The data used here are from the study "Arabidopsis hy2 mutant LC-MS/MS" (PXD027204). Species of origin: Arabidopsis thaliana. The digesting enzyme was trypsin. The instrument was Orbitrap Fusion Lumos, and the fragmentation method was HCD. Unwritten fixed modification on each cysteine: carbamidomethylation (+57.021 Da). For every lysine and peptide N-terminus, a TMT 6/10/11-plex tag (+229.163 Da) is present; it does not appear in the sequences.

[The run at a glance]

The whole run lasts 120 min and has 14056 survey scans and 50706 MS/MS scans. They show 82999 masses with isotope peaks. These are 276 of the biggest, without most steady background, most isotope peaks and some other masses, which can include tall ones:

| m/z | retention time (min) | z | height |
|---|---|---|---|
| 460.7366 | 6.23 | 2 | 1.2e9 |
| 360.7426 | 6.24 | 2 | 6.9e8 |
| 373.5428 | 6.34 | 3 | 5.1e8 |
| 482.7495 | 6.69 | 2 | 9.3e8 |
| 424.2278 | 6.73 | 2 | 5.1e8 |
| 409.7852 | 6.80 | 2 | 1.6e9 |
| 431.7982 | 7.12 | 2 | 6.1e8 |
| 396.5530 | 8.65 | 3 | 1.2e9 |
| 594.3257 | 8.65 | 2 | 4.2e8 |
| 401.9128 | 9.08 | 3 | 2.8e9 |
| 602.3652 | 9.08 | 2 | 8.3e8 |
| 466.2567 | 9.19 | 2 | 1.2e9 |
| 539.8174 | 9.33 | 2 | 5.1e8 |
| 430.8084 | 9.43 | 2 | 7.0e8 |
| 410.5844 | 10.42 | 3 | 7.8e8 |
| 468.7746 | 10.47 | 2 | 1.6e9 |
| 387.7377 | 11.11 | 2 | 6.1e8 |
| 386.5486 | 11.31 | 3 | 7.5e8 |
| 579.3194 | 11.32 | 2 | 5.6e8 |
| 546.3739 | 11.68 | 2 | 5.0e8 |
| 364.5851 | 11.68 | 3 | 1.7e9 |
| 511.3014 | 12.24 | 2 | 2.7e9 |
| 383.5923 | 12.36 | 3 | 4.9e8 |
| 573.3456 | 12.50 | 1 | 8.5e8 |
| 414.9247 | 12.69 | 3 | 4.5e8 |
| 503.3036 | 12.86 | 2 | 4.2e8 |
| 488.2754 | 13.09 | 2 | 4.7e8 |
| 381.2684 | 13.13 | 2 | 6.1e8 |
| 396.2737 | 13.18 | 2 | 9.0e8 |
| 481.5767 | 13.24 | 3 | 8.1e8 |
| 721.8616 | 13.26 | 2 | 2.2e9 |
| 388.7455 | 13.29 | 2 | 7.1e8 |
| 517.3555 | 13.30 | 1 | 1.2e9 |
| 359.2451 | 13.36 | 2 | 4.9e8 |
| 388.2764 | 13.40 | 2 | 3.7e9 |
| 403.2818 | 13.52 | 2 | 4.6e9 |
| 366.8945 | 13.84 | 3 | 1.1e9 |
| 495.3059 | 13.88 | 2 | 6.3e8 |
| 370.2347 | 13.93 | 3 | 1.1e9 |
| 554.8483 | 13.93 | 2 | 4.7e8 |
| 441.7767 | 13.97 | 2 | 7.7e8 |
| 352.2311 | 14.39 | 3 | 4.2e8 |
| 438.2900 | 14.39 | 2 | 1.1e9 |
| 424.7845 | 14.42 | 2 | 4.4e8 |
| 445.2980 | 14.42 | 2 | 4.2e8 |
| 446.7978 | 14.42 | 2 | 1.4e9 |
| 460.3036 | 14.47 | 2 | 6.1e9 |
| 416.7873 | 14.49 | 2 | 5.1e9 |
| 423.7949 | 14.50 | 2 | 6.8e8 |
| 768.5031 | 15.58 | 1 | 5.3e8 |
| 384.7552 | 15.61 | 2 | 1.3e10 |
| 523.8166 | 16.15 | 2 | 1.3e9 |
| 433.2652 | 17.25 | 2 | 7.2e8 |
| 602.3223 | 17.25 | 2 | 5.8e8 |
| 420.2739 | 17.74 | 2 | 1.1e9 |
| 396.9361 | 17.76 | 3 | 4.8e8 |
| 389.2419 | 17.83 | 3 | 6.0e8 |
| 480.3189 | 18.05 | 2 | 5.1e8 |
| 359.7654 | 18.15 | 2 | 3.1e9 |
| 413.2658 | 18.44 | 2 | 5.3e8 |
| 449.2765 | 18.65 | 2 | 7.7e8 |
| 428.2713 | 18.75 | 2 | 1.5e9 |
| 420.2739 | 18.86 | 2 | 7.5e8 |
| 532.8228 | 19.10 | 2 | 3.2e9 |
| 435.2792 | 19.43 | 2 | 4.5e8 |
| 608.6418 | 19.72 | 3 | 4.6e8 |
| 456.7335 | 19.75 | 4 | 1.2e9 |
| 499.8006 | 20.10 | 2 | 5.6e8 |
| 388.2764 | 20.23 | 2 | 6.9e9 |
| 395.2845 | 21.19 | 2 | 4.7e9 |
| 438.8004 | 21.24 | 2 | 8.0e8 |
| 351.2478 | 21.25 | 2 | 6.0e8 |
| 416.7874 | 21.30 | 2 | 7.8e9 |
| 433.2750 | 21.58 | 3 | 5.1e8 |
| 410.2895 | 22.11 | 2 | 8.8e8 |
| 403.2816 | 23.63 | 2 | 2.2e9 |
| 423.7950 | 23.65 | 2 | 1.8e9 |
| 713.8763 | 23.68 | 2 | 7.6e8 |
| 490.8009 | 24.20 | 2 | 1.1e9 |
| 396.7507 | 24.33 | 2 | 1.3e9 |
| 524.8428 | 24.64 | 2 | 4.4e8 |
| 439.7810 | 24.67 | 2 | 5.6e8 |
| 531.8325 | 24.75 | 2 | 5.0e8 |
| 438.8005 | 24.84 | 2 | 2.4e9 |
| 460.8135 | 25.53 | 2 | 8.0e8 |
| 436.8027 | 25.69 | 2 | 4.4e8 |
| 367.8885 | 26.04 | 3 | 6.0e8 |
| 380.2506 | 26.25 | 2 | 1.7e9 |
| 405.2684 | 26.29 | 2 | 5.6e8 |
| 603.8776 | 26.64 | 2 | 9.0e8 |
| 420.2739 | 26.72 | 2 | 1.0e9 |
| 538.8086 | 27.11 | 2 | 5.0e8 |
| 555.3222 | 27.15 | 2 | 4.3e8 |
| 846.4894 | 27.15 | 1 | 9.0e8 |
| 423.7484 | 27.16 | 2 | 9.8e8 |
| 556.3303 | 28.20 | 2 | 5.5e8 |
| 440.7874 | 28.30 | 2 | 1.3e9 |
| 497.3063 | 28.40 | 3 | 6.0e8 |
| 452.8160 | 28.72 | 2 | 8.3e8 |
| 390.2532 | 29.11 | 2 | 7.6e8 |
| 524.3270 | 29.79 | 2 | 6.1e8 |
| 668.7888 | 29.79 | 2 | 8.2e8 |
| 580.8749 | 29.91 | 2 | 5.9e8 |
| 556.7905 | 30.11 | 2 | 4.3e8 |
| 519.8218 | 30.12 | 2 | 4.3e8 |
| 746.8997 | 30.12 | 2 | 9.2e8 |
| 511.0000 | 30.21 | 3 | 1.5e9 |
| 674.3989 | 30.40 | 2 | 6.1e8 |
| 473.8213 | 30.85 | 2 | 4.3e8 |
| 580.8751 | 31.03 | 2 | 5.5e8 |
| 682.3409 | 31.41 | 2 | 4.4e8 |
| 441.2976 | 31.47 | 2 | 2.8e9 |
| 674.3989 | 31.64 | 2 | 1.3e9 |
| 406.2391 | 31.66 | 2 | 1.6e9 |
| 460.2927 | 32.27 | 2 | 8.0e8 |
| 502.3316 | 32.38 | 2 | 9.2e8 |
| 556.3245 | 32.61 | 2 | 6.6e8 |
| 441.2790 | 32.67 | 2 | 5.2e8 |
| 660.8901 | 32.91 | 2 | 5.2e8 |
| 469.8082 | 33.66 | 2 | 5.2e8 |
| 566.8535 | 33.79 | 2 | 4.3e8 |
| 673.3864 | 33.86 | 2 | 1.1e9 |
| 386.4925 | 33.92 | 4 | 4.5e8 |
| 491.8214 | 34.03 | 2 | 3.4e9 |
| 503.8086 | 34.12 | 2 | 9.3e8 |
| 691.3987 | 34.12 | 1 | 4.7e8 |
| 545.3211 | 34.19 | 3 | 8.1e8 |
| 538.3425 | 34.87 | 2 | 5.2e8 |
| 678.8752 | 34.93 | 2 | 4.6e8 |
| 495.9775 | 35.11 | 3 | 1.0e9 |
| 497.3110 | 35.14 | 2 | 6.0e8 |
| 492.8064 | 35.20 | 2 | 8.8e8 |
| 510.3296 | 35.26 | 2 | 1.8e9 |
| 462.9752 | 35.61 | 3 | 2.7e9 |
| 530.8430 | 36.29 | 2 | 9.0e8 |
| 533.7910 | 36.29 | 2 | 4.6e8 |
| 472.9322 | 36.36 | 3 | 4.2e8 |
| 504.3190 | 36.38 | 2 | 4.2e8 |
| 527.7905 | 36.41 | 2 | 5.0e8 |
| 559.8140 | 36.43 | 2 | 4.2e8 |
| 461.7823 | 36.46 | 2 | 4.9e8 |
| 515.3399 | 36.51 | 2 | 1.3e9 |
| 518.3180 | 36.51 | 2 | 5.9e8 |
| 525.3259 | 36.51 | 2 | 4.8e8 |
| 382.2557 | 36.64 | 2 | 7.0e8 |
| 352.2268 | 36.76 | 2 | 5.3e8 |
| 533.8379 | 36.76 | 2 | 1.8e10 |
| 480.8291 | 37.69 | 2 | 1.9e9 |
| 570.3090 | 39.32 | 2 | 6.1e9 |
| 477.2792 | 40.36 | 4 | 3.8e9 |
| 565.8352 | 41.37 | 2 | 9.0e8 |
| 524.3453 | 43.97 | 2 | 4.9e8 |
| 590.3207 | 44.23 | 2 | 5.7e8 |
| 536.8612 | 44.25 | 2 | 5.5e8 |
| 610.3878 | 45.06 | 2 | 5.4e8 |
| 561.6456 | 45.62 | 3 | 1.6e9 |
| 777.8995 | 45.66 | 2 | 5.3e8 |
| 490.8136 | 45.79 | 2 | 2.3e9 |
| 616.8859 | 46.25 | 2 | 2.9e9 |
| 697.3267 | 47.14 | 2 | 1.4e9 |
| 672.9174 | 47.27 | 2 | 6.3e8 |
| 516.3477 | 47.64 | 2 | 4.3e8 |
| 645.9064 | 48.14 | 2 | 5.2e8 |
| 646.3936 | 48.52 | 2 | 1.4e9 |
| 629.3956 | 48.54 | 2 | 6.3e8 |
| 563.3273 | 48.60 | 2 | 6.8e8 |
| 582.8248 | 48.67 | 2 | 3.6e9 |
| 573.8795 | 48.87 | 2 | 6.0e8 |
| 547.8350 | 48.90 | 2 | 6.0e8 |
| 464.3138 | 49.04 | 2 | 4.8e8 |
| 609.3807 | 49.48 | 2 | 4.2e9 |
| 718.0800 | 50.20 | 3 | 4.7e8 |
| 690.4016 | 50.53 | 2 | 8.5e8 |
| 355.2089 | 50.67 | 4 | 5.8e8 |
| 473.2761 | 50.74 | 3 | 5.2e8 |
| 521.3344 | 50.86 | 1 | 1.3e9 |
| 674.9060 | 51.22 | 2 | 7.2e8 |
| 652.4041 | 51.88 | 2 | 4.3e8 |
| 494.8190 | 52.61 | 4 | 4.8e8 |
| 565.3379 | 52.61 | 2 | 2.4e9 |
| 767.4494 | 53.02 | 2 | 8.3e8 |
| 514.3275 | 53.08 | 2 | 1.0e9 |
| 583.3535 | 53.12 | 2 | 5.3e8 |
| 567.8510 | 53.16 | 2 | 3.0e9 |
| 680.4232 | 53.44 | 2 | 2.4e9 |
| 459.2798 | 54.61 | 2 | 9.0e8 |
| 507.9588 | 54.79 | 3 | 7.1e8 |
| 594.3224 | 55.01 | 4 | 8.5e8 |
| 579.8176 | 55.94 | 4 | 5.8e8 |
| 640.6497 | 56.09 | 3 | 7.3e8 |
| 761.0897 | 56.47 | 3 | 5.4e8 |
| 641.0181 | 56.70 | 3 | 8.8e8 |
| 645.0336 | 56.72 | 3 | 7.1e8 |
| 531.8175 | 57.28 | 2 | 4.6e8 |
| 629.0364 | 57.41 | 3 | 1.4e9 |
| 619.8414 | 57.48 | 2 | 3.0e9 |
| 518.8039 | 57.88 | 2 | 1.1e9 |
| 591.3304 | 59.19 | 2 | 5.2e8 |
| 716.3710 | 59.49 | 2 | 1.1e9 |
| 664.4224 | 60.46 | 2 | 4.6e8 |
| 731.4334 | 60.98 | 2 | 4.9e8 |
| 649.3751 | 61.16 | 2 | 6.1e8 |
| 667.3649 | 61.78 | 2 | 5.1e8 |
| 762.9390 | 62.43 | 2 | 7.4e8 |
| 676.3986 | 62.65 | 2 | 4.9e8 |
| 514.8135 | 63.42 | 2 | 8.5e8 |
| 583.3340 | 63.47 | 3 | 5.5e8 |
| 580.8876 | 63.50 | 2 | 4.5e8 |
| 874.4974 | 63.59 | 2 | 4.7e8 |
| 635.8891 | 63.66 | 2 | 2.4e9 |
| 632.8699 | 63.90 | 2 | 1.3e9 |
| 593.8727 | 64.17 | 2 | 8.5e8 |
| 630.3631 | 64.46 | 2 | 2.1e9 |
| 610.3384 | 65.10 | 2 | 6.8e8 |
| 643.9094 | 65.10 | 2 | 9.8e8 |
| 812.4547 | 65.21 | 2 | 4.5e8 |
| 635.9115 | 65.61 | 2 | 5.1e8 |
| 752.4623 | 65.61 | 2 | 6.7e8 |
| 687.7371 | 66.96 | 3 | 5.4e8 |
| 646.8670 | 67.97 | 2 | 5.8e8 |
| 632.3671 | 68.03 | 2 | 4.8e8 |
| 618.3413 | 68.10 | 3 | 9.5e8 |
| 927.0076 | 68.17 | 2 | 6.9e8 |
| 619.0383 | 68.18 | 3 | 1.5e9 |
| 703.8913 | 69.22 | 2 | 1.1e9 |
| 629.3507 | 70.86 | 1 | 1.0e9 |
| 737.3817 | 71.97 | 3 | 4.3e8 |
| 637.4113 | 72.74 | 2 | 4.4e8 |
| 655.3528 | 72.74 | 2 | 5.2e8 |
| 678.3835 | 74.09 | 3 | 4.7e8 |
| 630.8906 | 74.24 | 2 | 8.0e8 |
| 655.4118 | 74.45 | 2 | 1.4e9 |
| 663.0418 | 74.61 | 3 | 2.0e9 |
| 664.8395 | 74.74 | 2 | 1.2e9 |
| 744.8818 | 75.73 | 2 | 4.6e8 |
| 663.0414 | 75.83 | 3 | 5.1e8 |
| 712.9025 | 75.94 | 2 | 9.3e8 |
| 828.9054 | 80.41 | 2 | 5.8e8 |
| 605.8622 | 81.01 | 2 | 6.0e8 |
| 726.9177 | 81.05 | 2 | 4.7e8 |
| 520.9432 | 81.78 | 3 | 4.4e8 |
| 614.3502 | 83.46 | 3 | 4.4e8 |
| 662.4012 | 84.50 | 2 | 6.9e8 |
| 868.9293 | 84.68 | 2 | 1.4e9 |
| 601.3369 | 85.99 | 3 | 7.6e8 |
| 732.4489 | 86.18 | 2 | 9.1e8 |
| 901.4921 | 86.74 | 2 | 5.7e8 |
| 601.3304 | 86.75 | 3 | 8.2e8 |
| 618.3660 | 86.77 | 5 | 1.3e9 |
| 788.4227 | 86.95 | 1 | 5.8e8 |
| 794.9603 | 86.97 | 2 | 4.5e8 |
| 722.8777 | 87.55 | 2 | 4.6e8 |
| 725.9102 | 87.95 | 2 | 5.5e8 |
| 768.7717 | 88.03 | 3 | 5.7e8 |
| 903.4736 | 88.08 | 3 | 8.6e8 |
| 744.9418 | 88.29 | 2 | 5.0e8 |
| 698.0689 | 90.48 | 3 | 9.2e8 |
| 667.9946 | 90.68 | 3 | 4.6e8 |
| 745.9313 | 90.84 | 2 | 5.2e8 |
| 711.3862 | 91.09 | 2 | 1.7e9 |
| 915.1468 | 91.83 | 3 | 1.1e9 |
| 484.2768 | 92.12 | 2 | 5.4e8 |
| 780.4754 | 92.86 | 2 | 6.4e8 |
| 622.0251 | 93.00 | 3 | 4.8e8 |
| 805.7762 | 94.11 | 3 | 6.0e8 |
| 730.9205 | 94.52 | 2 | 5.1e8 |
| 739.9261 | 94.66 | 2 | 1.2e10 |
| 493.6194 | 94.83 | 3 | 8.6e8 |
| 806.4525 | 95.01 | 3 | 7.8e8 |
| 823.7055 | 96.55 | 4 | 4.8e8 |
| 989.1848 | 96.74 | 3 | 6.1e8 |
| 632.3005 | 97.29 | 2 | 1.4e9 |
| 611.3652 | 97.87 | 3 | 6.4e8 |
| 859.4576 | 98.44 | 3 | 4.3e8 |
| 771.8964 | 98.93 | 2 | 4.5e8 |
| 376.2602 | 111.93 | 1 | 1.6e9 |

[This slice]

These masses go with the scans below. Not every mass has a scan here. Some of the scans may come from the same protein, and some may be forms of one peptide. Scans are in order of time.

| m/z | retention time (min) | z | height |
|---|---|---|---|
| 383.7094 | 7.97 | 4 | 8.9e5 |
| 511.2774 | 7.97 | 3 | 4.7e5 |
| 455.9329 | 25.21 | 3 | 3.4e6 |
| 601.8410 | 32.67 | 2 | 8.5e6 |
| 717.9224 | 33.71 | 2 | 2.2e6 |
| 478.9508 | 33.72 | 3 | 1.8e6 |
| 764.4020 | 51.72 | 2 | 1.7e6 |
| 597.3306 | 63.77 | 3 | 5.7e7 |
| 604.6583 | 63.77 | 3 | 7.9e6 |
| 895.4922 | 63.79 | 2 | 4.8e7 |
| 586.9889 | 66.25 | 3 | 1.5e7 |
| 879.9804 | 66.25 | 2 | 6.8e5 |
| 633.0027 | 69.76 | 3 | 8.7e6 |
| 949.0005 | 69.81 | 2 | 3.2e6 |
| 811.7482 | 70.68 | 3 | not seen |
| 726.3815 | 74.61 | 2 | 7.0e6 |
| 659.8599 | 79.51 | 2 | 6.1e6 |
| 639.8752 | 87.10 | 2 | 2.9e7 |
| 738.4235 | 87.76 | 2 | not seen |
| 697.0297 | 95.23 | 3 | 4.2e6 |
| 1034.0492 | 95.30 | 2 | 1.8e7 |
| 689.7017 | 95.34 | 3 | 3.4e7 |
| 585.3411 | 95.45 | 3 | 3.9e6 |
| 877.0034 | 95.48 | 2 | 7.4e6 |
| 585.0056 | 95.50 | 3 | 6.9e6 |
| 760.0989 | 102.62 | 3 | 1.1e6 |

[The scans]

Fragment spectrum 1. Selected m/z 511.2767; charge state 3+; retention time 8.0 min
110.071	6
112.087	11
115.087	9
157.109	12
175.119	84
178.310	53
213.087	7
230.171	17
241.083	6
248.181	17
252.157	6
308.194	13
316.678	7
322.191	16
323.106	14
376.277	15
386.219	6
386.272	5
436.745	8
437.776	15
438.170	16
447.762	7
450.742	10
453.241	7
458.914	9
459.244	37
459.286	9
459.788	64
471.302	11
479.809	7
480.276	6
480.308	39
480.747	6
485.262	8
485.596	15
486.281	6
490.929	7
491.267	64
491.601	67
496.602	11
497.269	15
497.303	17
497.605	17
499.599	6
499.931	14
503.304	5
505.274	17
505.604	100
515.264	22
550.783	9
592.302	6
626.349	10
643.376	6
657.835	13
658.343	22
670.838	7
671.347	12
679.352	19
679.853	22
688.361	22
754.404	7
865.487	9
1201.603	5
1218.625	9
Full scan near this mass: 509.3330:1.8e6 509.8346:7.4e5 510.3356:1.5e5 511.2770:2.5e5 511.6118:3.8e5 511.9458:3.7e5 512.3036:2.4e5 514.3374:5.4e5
Ion assignments: 175.119: y1, 503.304: y4, 252.157: y4++, 316.678: y5++, 386.272: b1, 643.376: b3, 322.191: b3++, 386.219: b4++, 450.742: b5++, 515.264: b6++, 550.783: b7++, 1201.603: b8, 679.352: b9++, 157.109: y1-H2O, 486.281: y4-NH3, 497.303: b2-NH3, 626.349: b3-NH3, 754.404: b4-NH3, 592.302: b8-H2O++, 670.838: b9-NH3++, 505.274: precursor-H2O+++, 505.604: precursor-NH3+++, 112.087: immonium R-NH3, 230.171: tag ion, 679.853: b9++ isotope
Top hit: RQEQEEATRR (firm)
Protein: Aspartate--tRNA ligase 2, cytoplasmic (IBI1, Q9M084)

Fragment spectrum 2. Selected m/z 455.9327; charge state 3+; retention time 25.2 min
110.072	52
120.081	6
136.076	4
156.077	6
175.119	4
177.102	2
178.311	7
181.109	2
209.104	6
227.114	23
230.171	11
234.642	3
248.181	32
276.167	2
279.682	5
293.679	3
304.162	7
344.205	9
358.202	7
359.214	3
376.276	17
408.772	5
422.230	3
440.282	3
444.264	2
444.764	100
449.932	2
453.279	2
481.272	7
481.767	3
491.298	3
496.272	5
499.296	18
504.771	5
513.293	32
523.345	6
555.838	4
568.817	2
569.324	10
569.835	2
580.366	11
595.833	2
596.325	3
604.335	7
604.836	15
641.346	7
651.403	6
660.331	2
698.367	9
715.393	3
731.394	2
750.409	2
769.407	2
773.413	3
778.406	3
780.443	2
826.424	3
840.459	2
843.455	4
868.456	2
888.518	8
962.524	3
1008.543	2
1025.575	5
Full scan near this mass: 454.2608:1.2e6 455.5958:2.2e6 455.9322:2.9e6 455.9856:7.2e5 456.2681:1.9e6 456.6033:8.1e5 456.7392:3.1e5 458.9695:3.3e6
Ion assignments: 376.276: y1, 523.345: y2, 580.366: y3, 651.403: y4, 780.443: y5, 293.679: b3++, 715.393: b4, 358.202: b4++, 843.455: b6, 422.230: b6++, 962.524: y7-H2O, 440.282: b2-NH3, 569.324: b3-NH3, 698.367: b4-NH3, 769.407: b5-NH3, 826.424: b6-NH3, 449.932: precursor-H2O+++, 120.081: immonium F, 230.171: tag ion
Top hit: RAEEAGFK (good)
Protein: Glycolate oxidase 3 (GLO5, O49506)

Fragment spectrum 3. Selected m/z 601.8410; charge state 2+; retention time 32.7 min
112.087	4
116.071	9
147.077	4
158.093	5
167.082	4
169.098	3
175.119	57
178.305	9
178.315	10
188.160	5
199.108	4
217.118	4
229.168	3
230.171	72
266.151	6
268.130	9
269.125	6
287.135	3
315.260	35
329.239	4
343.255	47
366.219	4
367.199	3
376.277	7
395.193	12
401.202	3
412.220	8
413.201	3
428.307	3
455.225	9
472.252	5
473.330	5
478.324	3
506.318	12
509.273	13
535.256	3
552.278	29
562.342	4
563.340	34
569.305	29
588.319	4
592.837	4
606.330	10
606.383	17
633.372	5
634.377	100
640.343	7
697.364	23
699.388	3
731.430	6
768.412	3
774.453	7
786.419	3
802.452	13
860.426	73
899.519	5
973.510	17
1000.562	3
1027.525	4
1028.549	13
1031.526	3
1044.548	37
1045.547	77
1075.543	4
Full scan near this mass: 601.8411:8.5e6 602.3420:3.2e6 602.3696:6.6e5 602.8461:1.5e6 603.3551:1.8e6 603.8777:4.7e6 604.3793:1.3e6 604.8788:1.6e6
Ion assignments: 175.119: y1, 472.252: y4, 569.305: y5, 640.343: y6, 697.364: y7, 860.426: y8, 343.255: b1, 506.318: b2, 563.340: b3, 634.377: b4, 731.430: b5, 899.519: b7, 158.093: y1-NH3, 287.135: y2-NH3, 455.225: y4-NH3, 552.278: y5-NH3, 315.260: a1, 478.324: a2, 606.383: a4, 592.837: precursor-H2O++, 169.098: int AP, 266.151: int APP, 395.193: int PPAE, 112.087: immonium R-NH3, 230.171: tag ion
Top hit: IYGAPPAER (firm)
Protein: Photosynthetic NDH subunit of subcomplex B 2, chloroplastic (PNSB2, Q94AQ8)

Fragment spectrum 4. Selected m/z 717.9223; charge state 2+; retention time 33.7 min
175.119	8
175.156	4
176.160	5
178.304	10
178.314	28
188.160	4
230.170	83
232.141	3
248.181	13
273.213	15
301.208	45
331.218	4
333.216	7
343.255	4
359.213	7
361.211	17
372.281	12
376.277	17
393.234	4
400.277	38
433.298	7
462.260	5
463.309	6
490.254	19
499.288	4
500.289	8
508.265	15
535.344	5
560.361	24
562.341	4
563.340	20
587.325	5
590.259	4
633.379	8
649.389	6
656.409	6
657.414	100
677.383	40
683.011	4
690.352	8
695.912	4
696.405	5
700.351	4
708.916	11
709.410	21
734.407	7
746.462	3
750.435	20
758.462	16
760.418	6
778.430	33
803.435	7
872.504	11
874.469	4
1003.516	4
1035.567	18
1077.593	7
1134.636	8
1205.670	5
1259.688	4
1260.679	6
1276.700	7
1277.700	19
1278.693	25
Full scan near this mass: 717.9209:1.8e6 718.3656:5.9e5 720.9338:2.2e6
Ion assignments: 376.277: y1, 463.309: y2, 560.361: y3, 657.414: y4, 758.462: y5, 872.504: y6, 1035.567: y7, 1134.636: y8, 301.208: b1, 400.277: b2, 563.340: b3, 677.383: b4, 778.430: b5, 760.418: b5-H2O, 273.213: a1, 372.281: a2, 535.344: a3, 649.389: a4, 750.435: a5, 708.916: precursor-H2O++, 709.410: precursor-NH3++, 230.170: tag ion
Top hit: AVYNTPPSK (firm)
Protein: Photosynthetic NDH subunit of subcomplex B 2, chloroplastic (PNSB2, Q94AQ8)
Probably co-isolated: ETTEIAEGK, 2+, precursor 718.41. Ions: 433.298: y2, 562.341: y3, 633.379: y4, 690.352: b4, 746.462: y5, 803.435: b5, 874.469: b6, 1003.516: b7, 1077.593: y8

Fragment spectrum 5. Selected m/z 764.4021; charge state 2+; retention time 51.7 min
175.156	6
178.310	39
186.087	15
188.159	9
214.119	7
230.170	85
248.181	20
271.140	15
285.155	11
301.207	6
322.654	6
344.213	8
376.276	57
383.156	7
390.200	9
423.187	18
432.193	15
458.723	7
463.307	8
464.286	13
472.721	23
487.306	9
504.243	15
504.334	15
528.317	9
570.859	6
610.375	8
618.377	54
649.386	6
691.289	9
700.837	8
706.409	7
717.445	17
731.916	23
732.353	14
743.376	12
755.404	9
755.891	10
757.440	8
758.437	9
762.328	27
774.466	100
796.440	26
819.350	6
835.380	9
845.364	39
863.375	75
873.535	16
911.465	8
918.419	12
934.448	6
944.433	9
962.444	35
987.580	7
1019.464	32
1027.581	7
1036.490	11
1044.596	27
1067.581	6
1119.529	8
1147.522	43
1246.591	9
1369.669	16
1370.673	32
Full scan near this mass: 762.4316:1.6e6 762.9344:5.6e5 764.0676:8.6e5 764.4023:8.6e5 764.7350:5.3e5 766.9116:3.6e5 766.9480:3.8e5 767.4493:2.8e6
Ion assignments: 376.276: y1, 463.307: y2, 610.375: y3, 796.440: y5, 911.465: y6, 390.200: b1, 504.243: b2, 732.353: b4, 918.419: b6, 230.170: tag ion
Top hit: CNIDGEFSK (good)
Protein: Branched-chain-amino-acid aminotransferase 3, chloroplastic (BCAT3, Q9M401)

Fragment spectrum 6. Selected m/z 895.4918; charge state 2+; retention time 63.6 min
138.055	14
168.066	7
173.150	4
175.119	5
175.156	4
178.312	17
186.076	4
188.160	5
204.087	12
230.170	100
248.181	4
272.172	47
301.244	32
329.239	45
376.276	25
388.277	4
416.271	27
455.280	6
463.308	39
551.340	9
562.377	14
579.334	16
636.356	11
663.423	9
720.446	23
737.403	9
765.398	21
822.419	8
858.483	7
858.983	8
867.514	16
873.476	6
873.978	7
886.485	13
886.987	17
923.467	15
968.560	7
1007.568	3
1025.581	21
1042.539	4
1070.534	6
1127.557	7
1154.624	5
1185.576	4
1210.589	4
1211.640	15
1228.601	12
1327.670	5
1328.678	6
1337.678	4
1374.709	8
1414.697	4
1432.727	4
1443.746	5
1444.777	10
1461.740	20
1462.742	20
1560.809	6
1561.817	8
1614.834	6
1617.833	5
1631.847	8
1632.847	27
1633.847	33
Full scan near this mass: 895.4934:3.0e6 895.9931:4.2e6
Ion assignments: 376.276: y1, 463.308: y2, 562.377: y3, 663.423: y4, 720.446: y5, 867.514: y6, 968.560: y7, 1025.581: y8, 1154.624: y9, 1211.640: y10, 1374.709: y11, 1461.740: y12, 329.239: b1, 416.271: b2, 579.334: b3, 636.356: b4, 765.398: b5, 822.419: b6, 923.467: b7, 1070.534: b8, 1127.557: b9, 1228.601: b10, 1327.670: b11, 1414.697: b12, 1007.568: y8-H2O, 1210.589: b10-H2O, 301.244: a1, 388.277: a2, 551.340: a3, 737.403: a5, 1042.539: a8, 886.485: precursor-H2O++, 230.170: tag ion, 886.987: precursor-H2O++ isotope, 1328.678: b11 isotope, 1462.742: y12 isotope
Top hit: VSYGEGTFGTVSK (firm)
Protein: Branched-chain-amino-acid aminotransferase 3, chloroplastic (BCAT3, Q9M401)

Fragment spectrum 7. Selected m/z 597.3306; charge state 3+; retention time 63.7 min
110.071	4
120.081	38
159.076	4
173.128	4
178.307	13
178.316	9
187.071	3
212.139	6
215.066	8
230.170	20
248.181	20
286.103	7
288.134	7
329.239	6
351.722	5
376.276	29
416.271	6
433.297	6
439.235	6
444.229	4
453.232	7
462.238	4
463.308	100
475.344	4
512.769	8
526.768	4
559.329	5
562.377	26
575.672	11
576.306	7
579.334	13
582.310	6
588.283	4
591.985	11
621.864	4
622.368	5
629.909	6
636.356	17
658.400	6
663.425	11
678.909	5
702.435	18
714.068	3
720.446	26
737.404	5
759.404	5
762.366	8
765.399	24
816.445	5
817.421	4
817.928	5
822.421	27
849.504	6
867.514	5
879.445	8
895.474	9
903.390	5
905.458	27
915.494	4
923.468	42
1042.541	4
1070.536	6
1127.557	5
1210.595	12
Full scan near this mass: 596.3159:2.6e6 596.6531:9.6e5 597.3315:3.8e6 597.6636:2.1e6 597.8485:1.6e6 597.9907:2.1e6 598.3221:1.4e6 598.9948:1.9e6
Same neutral mass as scan 6, in a different charge state and at about the same time. Shared peaks include that scan's b8, b9, y1, y2, y3, y4, y5 and y6.
Ion assignments: 376.276: y1, 463.308: y2, 562.377: y3, 663.425: y4, 720.446: y5, 867.514: y6, 329.239: b1, 416.271: b2, 579.334: b3, 636.356: b4, 765.399: b5, 822.421: b6, 923.468: b7, 1070.536: b8, 1127.557: b9, 702.435: y5-H2O, 351.722: y5-H2O++, 849.504: y6-H2O, 905.458: b7-H2O, 1210.595: b10-H2O, 737.404: a5, 895.474: a7, 1042.541: a8, 159.076: int GT, 187.071: int GE, 120.081: immonium F, 230.170: tag ion
Top hit: VSYGEGTFGTVSK (firm)
Protein: Branched-chain-amino-acid aminotransferase 3, chloroplastic (BCAT3, Q9M401)

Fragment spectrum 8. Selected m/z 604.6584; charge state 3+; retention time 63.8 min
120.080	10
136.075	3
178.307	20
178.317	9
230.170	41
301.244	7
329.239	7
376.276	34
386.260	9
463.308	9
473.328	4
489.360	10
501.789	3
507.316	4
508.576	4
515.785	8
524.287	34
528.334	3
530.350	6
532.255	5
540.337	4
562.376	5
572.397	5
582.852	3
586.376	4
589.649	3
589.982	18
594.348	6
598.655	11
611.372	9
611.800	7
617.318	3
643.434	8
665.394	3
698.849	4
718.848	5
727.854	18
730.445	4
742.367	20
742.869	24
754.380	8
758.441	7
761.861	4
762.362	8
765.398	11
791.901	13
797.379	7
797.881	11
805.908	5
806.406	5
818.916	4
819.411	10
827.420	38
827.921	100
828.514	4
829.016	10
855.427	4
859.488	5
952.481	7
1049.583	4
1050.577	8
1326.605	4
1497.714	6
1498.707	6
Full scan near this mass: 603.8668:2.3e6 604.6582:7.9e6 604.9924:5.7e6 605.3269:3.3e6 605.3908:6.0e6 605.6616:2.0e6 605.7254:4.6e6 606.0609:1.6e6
Ion assignments: nothing assigned
Top hit: unidentified

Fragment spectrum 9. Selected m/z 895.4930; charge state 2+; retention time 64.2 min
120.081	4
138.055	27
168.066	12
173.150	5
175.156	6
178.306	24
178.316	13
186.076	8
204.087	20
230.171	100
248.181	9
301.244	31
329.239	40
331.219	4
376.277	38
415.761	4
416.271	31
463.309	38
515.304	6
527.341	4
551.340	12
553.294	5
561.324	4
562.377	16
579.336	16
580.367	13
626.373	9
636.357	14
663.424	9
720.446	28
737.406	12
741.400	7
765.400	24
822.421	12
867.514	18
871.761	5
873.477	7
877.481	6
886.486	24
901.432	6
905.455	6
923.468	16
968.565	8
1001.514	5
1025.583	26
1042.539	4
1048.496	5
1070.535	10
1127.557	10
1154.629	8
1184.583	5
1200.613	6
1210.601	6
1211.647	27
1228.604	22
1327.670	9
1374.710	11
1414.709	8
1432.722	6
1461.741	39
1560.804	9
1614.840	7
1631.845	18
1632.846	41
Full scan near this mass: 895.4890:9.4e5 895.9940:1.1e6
Same neutral mass as scan 7, in a different charge state. The peaks in common include scan 7's b8, b9, y1, y2, y3, y4, y5 and y6.
Ion assignments: 376.277: y1, 463.309: y2, 562.377: y3, 663.424: y4, 720.446: y5, 867.514: y6, 968.565: y7, 1025.583: y8, 1154.629: y9, 1211.647: y10, 1374.710: y11, 1461.741: y12, 329.239: b1, 416.271: b2, 579.336: b3, 636.357: b4, 765.400: b5, 822.421: b6, 923.468: b7, 1070.535: b8, 1127.557: b9, 1228.604: b10, 1327.670: b11, 1414.709: b12, 561.324: b3-H2O, 905.455: b7-H2O, 1210.601: b10-H2O, 301.244: a1, 551.340: a3, 737.406: a5, 1042.539: a8, 1200.613: a10, 886.486: precursor-H2O++, 120.081: immonium F, 230.171: tag ion
Top hit: VSYGEGTFGTVSK (firm)
Protein: Branched-chain-amino-acid aminotransferase 3, chloroplastic (BCAT3, Q9M401)

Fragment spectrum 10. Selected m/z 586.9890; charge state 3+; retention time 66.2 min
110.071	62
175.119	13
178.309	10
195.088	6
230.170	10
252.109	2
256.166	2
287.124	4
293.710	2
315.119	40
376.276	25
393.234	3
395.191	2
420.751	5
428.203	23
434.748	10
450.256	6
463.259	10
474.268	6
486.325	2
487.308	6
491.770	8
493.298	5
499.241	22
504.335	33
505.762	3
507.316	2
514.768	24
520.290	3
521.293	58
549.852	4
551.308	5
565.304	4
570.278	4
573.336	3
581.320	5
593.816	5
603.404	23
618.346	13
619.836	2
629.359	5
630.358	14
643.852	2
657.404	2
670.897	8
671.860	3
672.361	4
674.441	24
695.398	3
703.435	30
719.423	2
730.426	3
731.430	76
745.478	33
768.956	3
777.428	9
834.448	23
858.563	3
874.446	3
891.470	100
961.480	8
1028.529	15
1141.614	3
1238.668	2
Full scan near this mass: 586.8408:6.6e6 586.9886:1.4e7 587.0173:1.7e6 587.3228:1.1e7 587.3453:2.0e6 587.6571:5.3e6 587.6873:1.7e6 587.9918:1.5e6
Ion assignments: 175.119: y1, 474.268: y4, 573.336: y5, 630.358: y6, 777.428: y7, 834.448: y8, 891.470: y9, 1028.529: y10, 514.768: y10++, 1141.614: y11, 1238.668: y12, 619.836: y12++, 393.234: b1, 450.256: b2, 521.293: b3, 618.346: b4, 731.430: b5, 434.748: b6++, 463.259: b7++, 491.770: b8++, 565.304: b9++, 593.816: b10++, 671.860: b12++, 874.446: y9-NH3, 505.762: y10-H2O++, 493.298: a3, 703.435: a5, 195.088: int HG, 252.109: int HGG, 110.071: immonium H, 230.170: tag ion, 672.361: b12++ isotope
Top hit: YGAPLHGGFGVGLER (firm)
Protein: Aspartate--tRNA ligase 2, cytoplasmic (IBI1, Q9M084)

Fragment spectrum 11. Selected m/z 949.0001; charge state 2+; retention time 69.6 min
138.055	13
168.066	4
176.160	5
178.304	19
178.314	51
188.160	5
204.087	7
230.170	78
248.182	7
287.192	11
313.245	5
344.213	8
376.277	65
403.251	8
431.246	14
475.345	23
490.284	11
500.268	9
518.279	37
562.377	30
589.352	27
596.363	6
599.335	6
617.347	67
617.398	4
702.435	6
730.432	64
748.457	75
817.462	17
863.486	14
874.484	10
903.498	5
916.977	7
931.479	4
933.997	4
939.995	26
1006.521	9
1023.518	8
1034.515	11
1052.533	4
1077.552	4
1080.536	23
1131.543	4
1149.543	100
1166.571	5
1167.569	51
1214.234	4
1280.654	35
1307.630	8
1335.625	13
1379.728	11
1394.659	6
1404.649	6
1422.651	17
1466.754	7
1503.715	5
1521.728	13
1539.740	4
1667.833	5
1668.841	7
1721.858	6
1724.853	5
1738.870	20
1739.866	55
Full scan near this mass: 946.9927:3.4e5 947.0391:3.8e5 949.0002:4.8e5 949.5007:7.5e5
Ion assignments: 376.277: y1, 475.345: y2, 562.377: y3, 748.457: y4, 863.486: y5, 1023.518: y6, 1080.536: y7, 1167.569: y8, 1280.654: y9, 1379.728: y10, 1466.754: y11, 287.192: b1, 344.213: b2, 431.246: b3, 518.279: b4, 617.347: b5, 730.432: b6, 817.462: b7, 874.484: b8, 1034.515: b9, 1149.543: b10, 1335.625: b11, 1422.651: b12, 1521.728: b13, 500.268: b4-H2O, 599.335: b5-H2O, 1131.543: b10-H2O, 1404.649: b12-H2O, 1503.715: b13-H2O, 403.251: a3, 490.284: a4, 589.352: a5, 702.435: a6, 1006.521: a9, 1307.630: a11, 1394.659: a12, 939.995: precursor-H2O++, 230.170: tag ion
Top hit: GGSSVISGCDWSVK (firm)
Protein: Photosynthetic NDH subunit of subcomplex B 2, chloroplastic (PNSB2, Q94AQ8)

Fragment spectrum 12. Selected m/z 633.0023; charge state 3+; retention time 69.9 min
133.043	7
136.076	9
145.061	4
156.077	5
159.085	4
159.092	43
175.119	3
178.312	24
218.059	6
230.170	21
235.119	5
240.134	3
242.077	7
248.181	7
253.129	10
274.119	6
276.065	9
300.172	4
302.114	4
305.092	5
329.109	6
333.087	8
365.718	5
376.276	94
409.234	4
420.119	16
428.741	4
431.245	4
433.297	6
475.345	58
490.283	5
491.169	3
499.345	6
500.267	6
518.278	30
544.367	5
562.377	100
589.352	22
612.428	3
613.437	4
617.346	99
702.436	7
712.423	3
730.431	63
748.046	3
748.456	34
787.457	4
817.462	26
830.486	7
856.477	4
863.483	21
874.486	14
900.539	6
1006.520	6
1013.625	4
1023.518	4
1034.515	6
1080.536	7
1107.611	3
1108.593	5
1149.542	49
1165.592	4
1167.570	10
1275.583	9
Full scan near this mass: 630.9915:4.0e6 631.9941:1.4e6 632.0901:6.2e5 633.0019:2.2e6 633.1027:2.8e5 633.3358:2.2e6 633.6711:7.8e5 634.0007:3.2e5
Same neutral mass as scan 11, in a different charge state and at about the same time. Shared peaks include that scan's y1, y2, y3, y4, y5, y6, y7 and y8.
Ion assignments: 376.276: y1, 475.345: y2, 562.377: y3, 748.456: y4, 863.483: y5, 1023.518: y6, 1080.536: y7, 1167.570: y8, 431.245: b3, 518.278: b4, 617.346: b5, 730.431: b6, 817.462: b7, 874.486: b8, 1034.515: b9, 1149.542: b10, 544.367: y3-H2O, 500.267: b4-H2O, 712.423: b6-H2O, 856.477: b8-H2O, 490.283: a4, 589.352: a5, 702.436: a6, 1006.520: a9, 145.061: int GS, 218.059: int GC, 274.119: int WS, 276.065: int CD, 302.114: int DW, 305.092: int SGC, 333.087: int GCD, 420.119: int SGCD, 133.043: immonium C(cam), 159.092: immonium W, 230.170: tag ion
Top hit: GGSSVISGCDWSVK (firm)
Protein: Photosynthetic NDH subunit of subcomplex B 2, chloroplastic (PNSB2, Q94AQ8)

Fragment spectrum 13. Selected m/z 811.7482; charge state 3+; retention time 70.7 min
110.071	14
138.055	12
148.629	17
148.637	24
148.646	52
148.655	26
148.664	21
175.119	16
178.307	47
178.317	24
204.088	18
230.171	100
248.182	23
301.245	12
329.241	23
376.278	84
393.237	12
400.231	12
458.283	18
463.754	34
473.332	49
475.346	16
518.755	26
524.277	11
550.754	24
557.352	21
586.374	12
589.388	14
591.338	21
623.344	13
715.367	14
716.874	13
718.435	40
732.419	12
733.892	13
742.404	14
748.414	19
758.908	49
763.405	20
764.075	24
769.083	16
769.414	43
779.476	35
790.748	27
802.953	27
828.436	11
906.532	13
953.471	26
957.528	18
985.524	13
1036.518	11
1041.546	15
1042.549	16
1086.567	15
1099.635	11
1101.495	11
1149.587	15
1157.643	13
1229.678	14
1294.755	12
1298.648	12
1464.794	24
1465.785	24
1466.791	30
Ion assignments: nothing assigned
Top hit: unknown

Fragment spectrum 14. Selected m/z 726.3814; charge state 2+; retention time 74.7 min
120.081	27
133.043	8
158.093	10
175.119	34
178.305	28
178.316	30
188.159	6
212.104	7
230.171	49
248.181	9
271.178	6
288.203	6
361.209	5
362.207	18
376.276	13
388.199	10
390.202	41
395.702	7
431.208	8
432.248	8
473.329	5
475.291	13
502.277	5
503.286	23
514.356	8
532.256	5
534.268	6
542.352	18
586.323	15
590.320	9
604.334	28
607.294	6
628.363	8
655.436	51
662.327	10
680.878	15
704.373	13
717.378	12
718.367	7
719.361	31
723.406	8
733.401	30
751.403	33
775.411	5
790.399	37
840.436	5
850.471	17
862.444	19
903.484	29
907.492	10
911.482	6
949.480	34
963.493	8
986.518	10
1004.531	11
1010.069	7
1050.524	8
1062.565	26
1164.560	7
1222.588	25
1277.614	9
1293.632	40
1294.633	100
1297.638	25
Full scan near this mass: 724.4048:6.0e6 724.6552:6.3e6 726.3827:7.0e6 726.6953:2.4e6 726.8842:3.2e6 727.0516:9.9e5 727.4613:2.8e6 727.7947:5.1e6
Ion assignments: 175.119: y1, 288.203: y2, 733.401: y6, 862.444: y7, 949.480: y8, 1062.565: y9, 390.202: b1, 503.286: b2, 590.320: b3, 719.361: b4, 790.399: b5, 903.484: b6, 1004.531: b7, 1164.560: b8, 158.093: y1-NH3, 271.178: y2-NH3, 431.208: y3-NH3, 532.256: y4-NH3, 986.518: b7-H2O, 362.207: a1, 475.291: a2, 717.378: precursor-H2O++, 133.043: immonium C(cam), 230.171: tag ion
Top hit: CISEALTCLR (firm)
Protein: Pentatricopeptide repeat-containing protein At1g02150 (At1g02150, Q8LPS6)

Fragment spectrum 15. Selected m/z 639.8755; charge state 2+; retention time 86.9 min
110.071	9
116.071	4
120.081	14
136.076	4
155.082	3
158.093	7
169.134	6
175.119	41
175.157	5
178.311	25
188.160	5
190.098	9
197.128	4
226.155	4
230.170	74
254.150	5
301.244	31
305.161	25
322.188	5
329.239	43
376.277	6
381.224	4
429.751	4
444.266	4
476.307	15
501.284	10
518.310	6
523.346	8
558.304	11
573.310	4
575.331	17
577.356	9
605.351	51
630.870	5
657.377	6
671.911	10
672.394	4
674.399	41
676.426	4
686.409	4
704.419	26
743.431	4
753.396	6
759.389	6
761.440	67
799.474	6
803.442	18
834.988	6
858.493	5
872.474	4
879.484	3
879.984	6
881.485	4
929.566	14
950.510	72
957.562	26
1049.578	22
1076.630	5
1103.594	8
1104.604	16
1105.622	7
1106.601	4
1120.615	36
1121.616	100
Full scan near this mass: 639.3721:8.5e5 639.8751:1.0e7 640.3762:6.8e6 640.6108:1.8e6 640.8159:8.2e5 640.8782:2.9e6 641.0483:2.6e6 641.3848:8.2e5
Ion assignments: 175.119: y1, 322.188: y2, 518.310: y4, 575.331: y5, 674.399: y6, 803.442: y7, 950.510: y8, 329.239: b1, 476.307: b2, 605.351: b3, 704.419: b4, 761.440: b5, 858.493: b6, 957.562: b7, 158.093: y1-NH3, 305.161: y2-NH3, 501.284: y4-NH3, 558.304: y5-NH3, 657.377: y6-NH3, 686.409: b4-H2O, 743.431: b5-H2O, 301.244: a1, 577.356: a3, 676.426: a4, 929.566: a7, 630.870: precursor-H2O++, 155.082: int GP, 169.134: int PV-CO, 197.128: int PV, 254.150: int VGP, 120.081: immonium F, 230.170: tag ion
Top hit: VFEVGPVFR (firm)
Protein: Aspartate--tRNA ligase 2, cytoplasmic (IBI1, Q9M084) (or a close relative)

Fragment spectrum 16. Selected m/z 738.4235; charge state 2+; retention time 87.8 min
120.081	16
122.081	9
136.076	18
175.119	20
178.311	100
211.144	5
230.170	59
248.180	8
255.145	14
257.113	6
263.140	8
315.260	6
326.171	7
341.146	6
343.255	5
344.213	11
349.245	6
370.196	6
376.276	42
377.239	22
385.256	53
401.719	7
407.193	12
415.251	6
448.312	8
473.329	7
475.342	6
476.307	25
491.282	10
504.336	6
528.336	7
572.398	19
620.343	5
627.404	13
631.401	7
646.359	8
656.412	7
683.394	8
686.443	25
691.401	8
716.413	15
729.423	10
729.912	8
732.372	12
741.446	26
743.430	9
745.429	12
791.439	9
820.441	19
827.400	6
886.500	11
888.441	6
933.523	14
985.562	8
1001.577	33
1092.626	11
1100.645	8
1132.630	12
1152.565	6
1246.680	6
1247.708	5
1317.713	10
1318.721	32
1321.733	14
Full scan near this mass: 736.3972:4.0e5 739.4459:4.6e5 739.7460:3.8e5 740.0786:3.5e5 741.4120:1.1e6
Ion assignments: 175.119: y1, 656.412: y6, 886.500: y8, 985.562: y9, 1132.630: y10, 344.213: b1, 491.282: b2, 691.401: b4, 820.441: b5, 933.523: b6, 255.145: y2-NH3, 729.423: precursor-H2O++, 729.912: precursor-NH3++, 120.081: immonium F, 230.170: tag ion
Top hit: NFVTELVTAPR (firm)
Protein: hypothetical protein (AN1_LOCUS1260, A0A654E8U2)

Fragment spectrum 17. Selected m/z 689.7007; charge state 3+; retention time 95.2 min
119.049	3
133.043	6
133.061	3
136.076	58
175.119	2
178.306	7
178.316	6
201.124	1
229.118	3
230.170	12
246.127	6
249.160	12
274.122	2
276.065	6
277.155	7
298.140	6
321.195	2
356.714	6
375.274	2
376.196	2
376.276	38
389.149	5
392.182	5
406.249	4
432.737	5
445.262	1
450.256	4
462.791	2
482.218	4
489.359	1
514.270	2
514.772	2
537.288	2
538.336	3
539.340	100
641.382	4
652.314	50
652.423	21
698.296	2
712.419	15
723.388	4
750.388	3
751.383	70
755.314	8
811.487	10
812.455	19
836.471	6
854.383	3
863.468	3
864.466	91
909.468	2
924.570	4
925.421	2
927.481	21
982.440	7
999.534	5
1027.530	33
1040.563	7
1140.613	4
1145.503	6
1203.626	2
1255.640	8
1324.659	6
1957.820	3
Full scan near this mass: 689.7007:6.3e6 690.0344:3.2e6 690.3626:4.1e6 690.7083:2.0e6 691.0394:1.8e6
Ion assignments: 376.276: y1, 539.340: y2, 652.423: y3, 812.455: y4, 927.481: y5, 1040.563: y6, 1203.626: y7, 450.256: b2, 537.288: b3, 652.314: b4, 751.383: b5, 864.466: b6, 1027.530: b7, 1140.613: b8, 1255.640: b9, 909.468: y5-H2O, 723.388: a5, 836.471: a6, 999.534: a7, 201.124: int LD-CO, 229.118: int LD, 246.127: int CI-CO, 249.160: int LY-CO, 274.122: int CI, 276.065: int DC, 277.155: int LY, 389.149: int LDC, 392.182: int YLD, 133.043: immonium C(cam), 136.076: immonium Y, 230.170: tag ion
Top hit: GYSDVLYLDCIYK (firm)
Protein: Branched-chain-amino-acid aminotransferase 3, chloroplastic (BCAT3, Q9M401)
Probably co-isolated: AGSPVAVLYGAVGTDCFR, 3+, precursor 690.36. Ions: 175.119: y1, 445.262: b3, 482.218: y3, 641.382: b5, 698.296: y5, 712.419: b6, 755.314: y6, 811.487: b7, 854.383: y7, 924.570: b8, 925.421: y8, 982.440: y9, 1145.503: y10

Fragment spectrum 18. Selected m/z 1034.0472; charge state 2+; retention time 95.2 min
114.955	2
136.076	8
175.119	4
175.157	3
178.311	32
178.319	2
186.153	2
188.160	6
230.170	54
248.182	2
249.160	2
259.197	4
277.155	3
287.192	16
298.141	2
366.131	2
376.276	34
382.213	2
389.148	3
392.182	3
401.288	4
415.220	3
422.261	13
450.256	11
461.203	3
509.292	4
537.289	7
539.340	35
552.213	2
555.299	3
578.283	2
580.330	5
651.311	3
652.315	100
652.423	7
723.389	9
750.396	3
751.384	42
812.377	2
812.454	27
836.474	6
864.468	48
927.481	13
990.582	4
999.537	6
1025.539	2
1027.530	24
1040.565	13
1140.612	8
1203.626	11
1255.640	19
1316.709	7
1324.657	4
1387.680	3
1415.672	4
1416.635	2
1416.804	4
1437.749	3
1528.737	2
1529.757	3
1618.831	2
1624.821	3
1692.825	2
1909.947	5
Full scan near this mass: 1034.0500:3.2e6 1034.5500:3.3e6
Same neutral mass as scan 17, in a different charge state and at about the same time. Recurring here: scan 17's b9, y1, y2, y3, y4, y5, y6 and y7.
Ion assignments: 376.276: y1, 539.340: y2, 652.423: y3, 812.454: y4, 927.481: y5, 1040.565: y6, 1203.626: y7, 1316.709: y8, 287.192: b1, 450.256: b2, 537.289: b3, 652.315: b4, 751.384: b5, 864.468: b6, 1027.530: b7, 1140.612: b8, 1255.640: b9, 1415.672: b10, 259.197: a1, 422.261: a2, 509.292: a3, 723.389: a5, 836.474: a6, 999.537: a7, 1387.680: a10, 1025.539: precursor-NH3++, 249.160: int LY-CO, 277.155: int LY, 366.131: int YSD, 389.148: int LDC, 392.182: int YLD, 415.220: int SDVL, 552.213: int YLDC, 136.076: immonium Y, 230.170: tag ion
Top hit: GYSDVLYLDCIYK (firm)
Protein: Branched-chain-amino-acid aminotransferase 3, chloroplastic (BCAT3, Q9M401)

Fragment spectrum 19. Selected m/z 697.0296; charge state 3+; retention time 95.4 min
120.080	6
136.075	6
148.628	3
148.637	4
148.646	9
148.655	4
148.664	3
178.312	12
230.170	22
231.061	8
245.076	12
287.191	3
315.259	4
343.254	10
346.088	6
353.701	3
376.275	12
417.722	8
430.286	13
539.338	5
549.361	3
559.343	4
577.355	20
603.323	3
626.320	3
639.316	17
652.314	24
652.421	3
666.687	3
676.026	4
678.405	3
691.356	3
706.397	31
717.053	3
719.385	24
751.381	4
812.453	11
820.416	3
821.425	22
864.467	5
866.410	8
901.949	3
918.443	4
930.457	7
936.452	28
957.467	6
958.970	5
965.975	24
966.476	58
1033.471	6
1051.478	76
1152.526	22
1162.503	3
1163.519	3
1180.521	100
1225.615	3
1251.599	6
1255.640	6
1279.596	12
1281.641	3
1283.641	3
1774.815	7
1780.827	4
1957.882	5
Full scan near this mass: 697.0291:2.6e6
Ion assignments: 376.275: y1, 539.338: y2, 652.421: y3, 812.453: y4, 1225.615: y7, 719.385: y9++, 820.416: y11++, 901.949: y12++, 287.191: b1, 652.314: b4, 751.381: b5, 864.467: b6, 691.356: precursor-NH3+++, 136.075: immonium Y, 230.170: tag ion
Top hit: GYSDVLYLDCIYK plus a sodium ion in place of a proton (+21.982 Da), site not determined (tentative)
Protein: Branched-chain-amino-acid aminotransferase 3, chloroplastic (BCAT3, Q9M401), if the peptide is right

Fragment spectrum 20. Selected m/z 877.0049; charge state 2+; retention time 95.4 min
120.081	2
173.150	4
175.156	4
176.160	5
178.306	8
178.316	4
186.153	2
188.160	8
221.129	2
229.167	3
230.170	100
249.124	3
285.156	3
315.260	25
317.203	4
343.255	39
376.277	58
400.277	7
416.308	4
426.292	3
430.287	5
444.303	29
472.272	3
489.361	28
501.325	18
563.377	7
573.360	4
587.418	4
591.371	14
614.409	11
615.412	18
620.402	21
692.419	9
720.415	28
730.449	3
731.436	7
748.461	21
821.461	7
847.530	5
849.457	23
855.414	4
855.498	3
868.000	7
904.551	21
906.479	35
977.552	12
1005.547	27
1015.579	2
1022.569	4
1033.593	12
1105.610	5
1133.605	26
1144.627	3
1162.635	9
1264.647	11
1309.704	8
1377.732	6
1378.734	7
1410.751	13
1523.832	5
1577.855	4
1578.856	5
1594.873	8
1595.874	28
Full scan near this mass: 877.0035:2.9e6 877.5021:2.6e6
Ion assignments: 376.277: y1, 489.361: y2, 620.402: y3, 748.461: y4, 847.530: y5, 904.551: y6, 1033.593: y7, 1162.635: y8, 1309.704: y9, 1410.751: y10, 343.255: b1, 444.303: b2, 591.371: b3, 720.415: b4, 849.457: b5, 906.479: b6, 1005.547: b7, 1133.605: b8, 1264.647: b9, 1377.732: b10, 730.449: y4-H2O, 731.436: y4-NH3, 1015.579: y7-H2O, 1144.627: y8-H2O, 426.292: b2-H2O, 573.360: b3-H2O, 315.260: a1, 416.308: a2, 563.377: a3, 692.419: a4, 821.461: a5, 977.552: a7, 1105.610: a8, 868.000: precursor-H2O++, 221.129: int TF-CO, 249.124: int TF, 285.156: int GVQ, 120.081: immonium F, 230.170: tag ion, 1378.734: b10 isotope
Top hit: LTFEEGVQMLK (firm)
Protein: Aspartate--tRNA ligase 2, cytoplasmic (IBI1, Q9M084)

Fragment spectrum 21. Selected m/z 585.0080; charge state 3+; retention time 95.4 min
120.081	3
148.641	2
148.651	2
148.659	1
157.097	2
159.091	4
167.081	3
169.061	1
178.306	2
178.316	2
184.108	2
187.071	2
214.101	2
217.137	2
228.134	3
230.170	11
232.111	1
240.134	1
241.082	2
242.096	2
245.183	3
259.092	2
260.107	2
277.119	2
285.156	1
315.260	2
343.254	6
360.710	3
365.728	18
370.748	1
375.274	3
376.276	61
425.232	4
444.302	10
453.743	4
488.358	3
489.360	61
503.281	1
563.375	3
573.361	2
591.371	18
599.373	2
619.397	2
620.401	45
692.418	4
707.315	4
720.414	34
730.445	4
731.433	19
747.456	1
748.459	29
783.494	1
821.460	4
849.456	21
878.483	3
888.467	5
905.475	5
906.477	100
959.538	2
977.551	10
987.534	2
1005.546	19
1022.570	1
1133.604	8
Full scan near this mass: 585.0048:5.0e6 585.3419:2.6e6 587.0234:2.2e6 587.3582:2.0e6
The same neutral mass as scan 20, at another charge and at about the same time. Shared peaks include scan 20's b5, b6, b7, b8, y1, y2, y3 and y4.
Ion assignments: 376.276: y1, 489.360: y2, 245.183: y2++, 620.401: y3, 748.459: y4, 343.254: b1, 444.302: b2, 591.371: b3, 720.414: b4, 849.456: b5, 906.477: b6, 1005.546: b7, 1133.604: b8, 730.445: y4-H2O, 731.433: y4-NH3, 573.361: b3-H2O, 888.467: b6-H2O, 987.534: b7-H2O, 315.260: a1, 563.375: a3, 692.418: a4, 821.460: a5, 878.483: a6, 977.551: a7, 157.097: int GV, 169.061: int EG-H2O, 187.071: int EG, 228.134: int VQ, 232.111: int QM-CO, 241.082: int EE-H2O, 259.092: int EE, 260.107: int QM, 277.119: int FE, 285.156: int GVQ, 120.081: immonium F, 230.170: tag ion
Top hit: LTFEEGVQMLK (good)
Protein: Aspartate--tRNA ligase 2, cytoplasmic (IBI1, Q9M084)

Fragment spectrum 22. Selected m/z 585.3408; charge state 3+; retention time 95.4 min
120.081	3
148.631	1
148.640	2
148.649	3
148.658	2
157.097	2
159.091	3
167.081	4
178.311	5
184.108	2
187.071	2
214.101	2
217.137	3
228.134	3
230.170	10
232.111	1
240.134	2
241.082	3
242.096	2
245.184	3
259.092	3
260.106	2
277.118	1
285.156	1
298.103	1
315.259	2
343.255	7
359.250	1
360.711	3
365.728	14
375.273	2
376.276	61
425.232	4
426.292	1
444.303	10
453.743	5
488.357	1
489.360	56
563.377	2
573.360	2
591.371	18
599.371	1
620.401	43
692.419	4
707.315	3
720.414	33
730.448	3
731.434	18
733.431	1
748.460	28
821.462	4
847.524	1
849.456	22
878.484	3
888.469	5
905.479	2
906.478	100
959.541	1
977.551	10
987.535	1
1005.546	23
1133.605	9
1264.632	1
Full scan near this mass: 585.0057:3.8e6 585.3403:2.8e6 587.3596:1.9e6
Ion assignments: 376.276: y1, 489.360: y2, 245.184: y2++, 620.401: y3, 748.460: y4, 847.524: y5, 343.255: b1, 444.303: b2, 591.371: b3, 720.414: b4, 849.456: b5, 906.478: b6, 1005.546: b7, 1133.605: b8, 359.250: y1-NH3, 730.448: y4-H2O, 731.434: y4-NH3, 426.292: b2-H2O, 573.360: b3-H2O, 888.469: b6-H2O, 987.535: b7-H2O, 315.259: a1, 563.377: a3, 692.419: a4, 821.462: a5, 878.484: a6, 977.551: a7, 157.097: int GV, 187.071: int EG, 228.134: int VQ, 232.111: int QM-CO, 241.082: int EE-H2O, 259.092: int EE, 260.106: int QM, 277.118: int FE, 285.156: int GVQ, 120.081: immonium F, 230.170: tag ion
Top hit: LTFEEGVQMLK at M+1 (firm)
Protein: Aspartate--tRNA ligase 2, cytoplasmic (IBI1, Q9M084)

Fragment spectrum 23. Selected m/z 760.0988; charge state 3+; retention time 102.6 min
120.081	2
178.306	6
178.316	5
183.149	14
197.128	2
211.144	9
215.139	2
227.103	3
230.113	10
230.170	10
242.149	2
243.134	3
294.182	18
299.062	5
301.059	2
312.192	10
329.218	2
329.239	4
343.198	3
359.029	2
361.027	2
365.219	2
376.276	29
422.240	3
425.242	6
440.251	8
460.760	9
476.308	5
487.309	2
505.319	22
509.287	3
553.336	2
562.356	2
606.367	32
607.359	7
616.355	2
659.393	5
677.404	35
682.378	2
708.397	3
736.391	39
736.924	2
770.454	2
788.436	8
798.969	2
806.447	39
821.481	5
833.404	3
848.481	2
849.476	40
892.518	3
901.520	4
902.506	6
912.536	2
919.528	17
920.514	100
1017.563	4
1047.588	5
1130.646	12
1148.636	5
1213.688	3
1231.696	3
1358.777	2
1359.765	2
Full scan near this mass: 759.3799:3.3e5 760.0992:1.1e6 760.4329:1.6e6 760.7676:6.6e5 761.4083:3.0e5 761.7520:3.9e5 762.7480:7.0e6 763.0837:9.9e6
Ion assignments: 376.276: y1, 505.319: y2, 606.367: y3, 677.404: y4, 806.447: y5, 919.528: y6, 1047.588: y7, 1148.636: y8, 1358.777: y10, 329.239: b1, 476.308: b2, 736.391: b4, 849.476: b5, 920.514: b6, 1017.563: b7, 1130.646: b8, 1231.696: b9, 1359.765: b10, 487.309: y2-H2O, 659.393: y4-H2O, 788.436: y5-H2O, 901.520: y6-H2O, 902.506: b6-H2O, 1213.688: b9-H2O, 708.397: a4, 821.481: a5, 892.518: a6, 183.149: int PI-CO, 197.128: int IT-H2O, 211.144: int PI, 215.139: int IT, 230.113: int TQ, 242.149: int QL, 243.134: int EI, 294.182: int PIT-H2O, 312.192: int PIT, 343.198: int ITQ, 440.251: int PITQ, 553.336: int PITQL, 682.378: int PITQLE, 120.081: immonium F, 230.170: tag ion
Top hit: VFMEIAPITQLEATEK (firm)
Protein: Protein RMD5 homolog (RMD5, Q9T075)

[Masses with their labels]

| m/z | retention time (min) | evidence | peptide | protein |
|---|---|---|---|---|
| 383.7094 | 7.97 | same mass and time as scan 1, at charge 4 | RQEQEEATRR | IBI1 |
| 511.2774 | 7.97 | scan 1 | RQEQEEATRR | IBI1 |
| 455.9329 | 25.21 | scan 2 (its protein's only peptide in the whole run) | RAEEAGFK | GLO5 (rests on one peptide) |
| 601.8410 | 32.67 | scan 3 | IYGAPPAER | PNSB2 |
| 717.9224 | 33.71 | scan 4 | AVYNTPPSK | PNSB2 |
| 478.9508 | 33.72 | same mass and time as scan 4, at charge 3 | AVYNTPPSK | PNSB2 |
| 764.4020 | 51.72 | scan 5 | CNIDGEFSK | BCAT3 |
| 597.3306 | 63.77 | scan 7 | VSYGEGTFGTVSK | BCAT3 |
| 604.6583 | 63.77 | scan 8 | unknown | - |
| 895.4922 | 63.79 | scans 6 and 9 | VSYGEGTFGTVSK | BCAT3 |
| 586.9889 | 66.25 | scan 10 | YGAPLHGGFGVGLER | IBI1 |
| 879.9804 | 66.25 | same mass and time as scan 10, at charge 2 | YGAPLHGGFGVGLER | IBI1 |
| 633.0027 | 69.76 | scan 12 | GGSSVISGCDWSVK | PNSB2 |
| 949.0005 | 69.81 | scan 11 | GGSSVISGCDWSVK | PNSB2 |
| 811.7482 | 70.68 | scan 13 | unknown | - |
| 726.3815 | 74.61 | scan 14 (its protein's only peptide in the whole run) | CISEALTCLR | At1g02150 (rests on one peptide) |
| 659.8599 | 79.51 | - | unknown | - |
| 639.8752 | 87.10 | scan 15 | VFEVGPVFR | IBI1 (or a close relative) |
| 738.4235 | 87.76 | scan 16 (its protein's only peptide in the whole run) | NFVTELVTAPR | hypothetical protein (A0A654E8U2) (rests on one peptide) |
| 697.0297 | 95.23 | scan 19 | GYSDVLYLDCIYK + a sodium ion in place of a proton (+21.982 Da) (site open) (only a guess) | BCAT3, if the peptide is right |
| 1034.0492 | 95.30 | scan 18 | GYSDVLYLDCIYK | BCAT3 |
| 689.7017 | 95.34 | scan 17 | GYSDVLYLDCIYK | BCAT3 |
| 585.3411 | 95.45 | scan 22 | LTFEEGVQMLK at M+1 | IBI1 |
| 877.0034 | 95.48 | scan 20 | LTFEEGVQMLK | IBI1 |
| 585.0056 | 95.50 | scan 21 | LTFEEGVQMLK | IBI1 |
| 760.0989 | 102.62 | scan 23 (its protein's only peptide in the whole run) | VFMEIAPITQLEATEK | RMD5 (rests on one peptide) |

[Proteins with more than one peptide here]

- Scans 1, 10, 15, 20, 21 and 22: 4 peptides of Aspartate--tRNA ligase 2, cytoplasmic (IBI1, Q9M084). These scans cover residues 42-51, 322-330, 403-413 and 518-532 of its 558 residues. 1 of the peptides could also come from a close relative.
- Scans 3, 4, 11 and 12: 3 peptides of Photosynthetic NDH subunit of subcomplex B 2, chloroplastic (PNSB2, Q94AQ8). These scans cover residues 114-127, 258-266 and 269-277 of its 348 residues.
- Scans 5, 6, 7, 9, 17 and 18: 3 peptides of Branched-chain-amino-acid aminotransferase 3, chloroplastic (BCAT3, Q9M401). These scans cover residues 99-107, 278-290 and 376-388 of its 413 residues. Scan 19 may belong here too.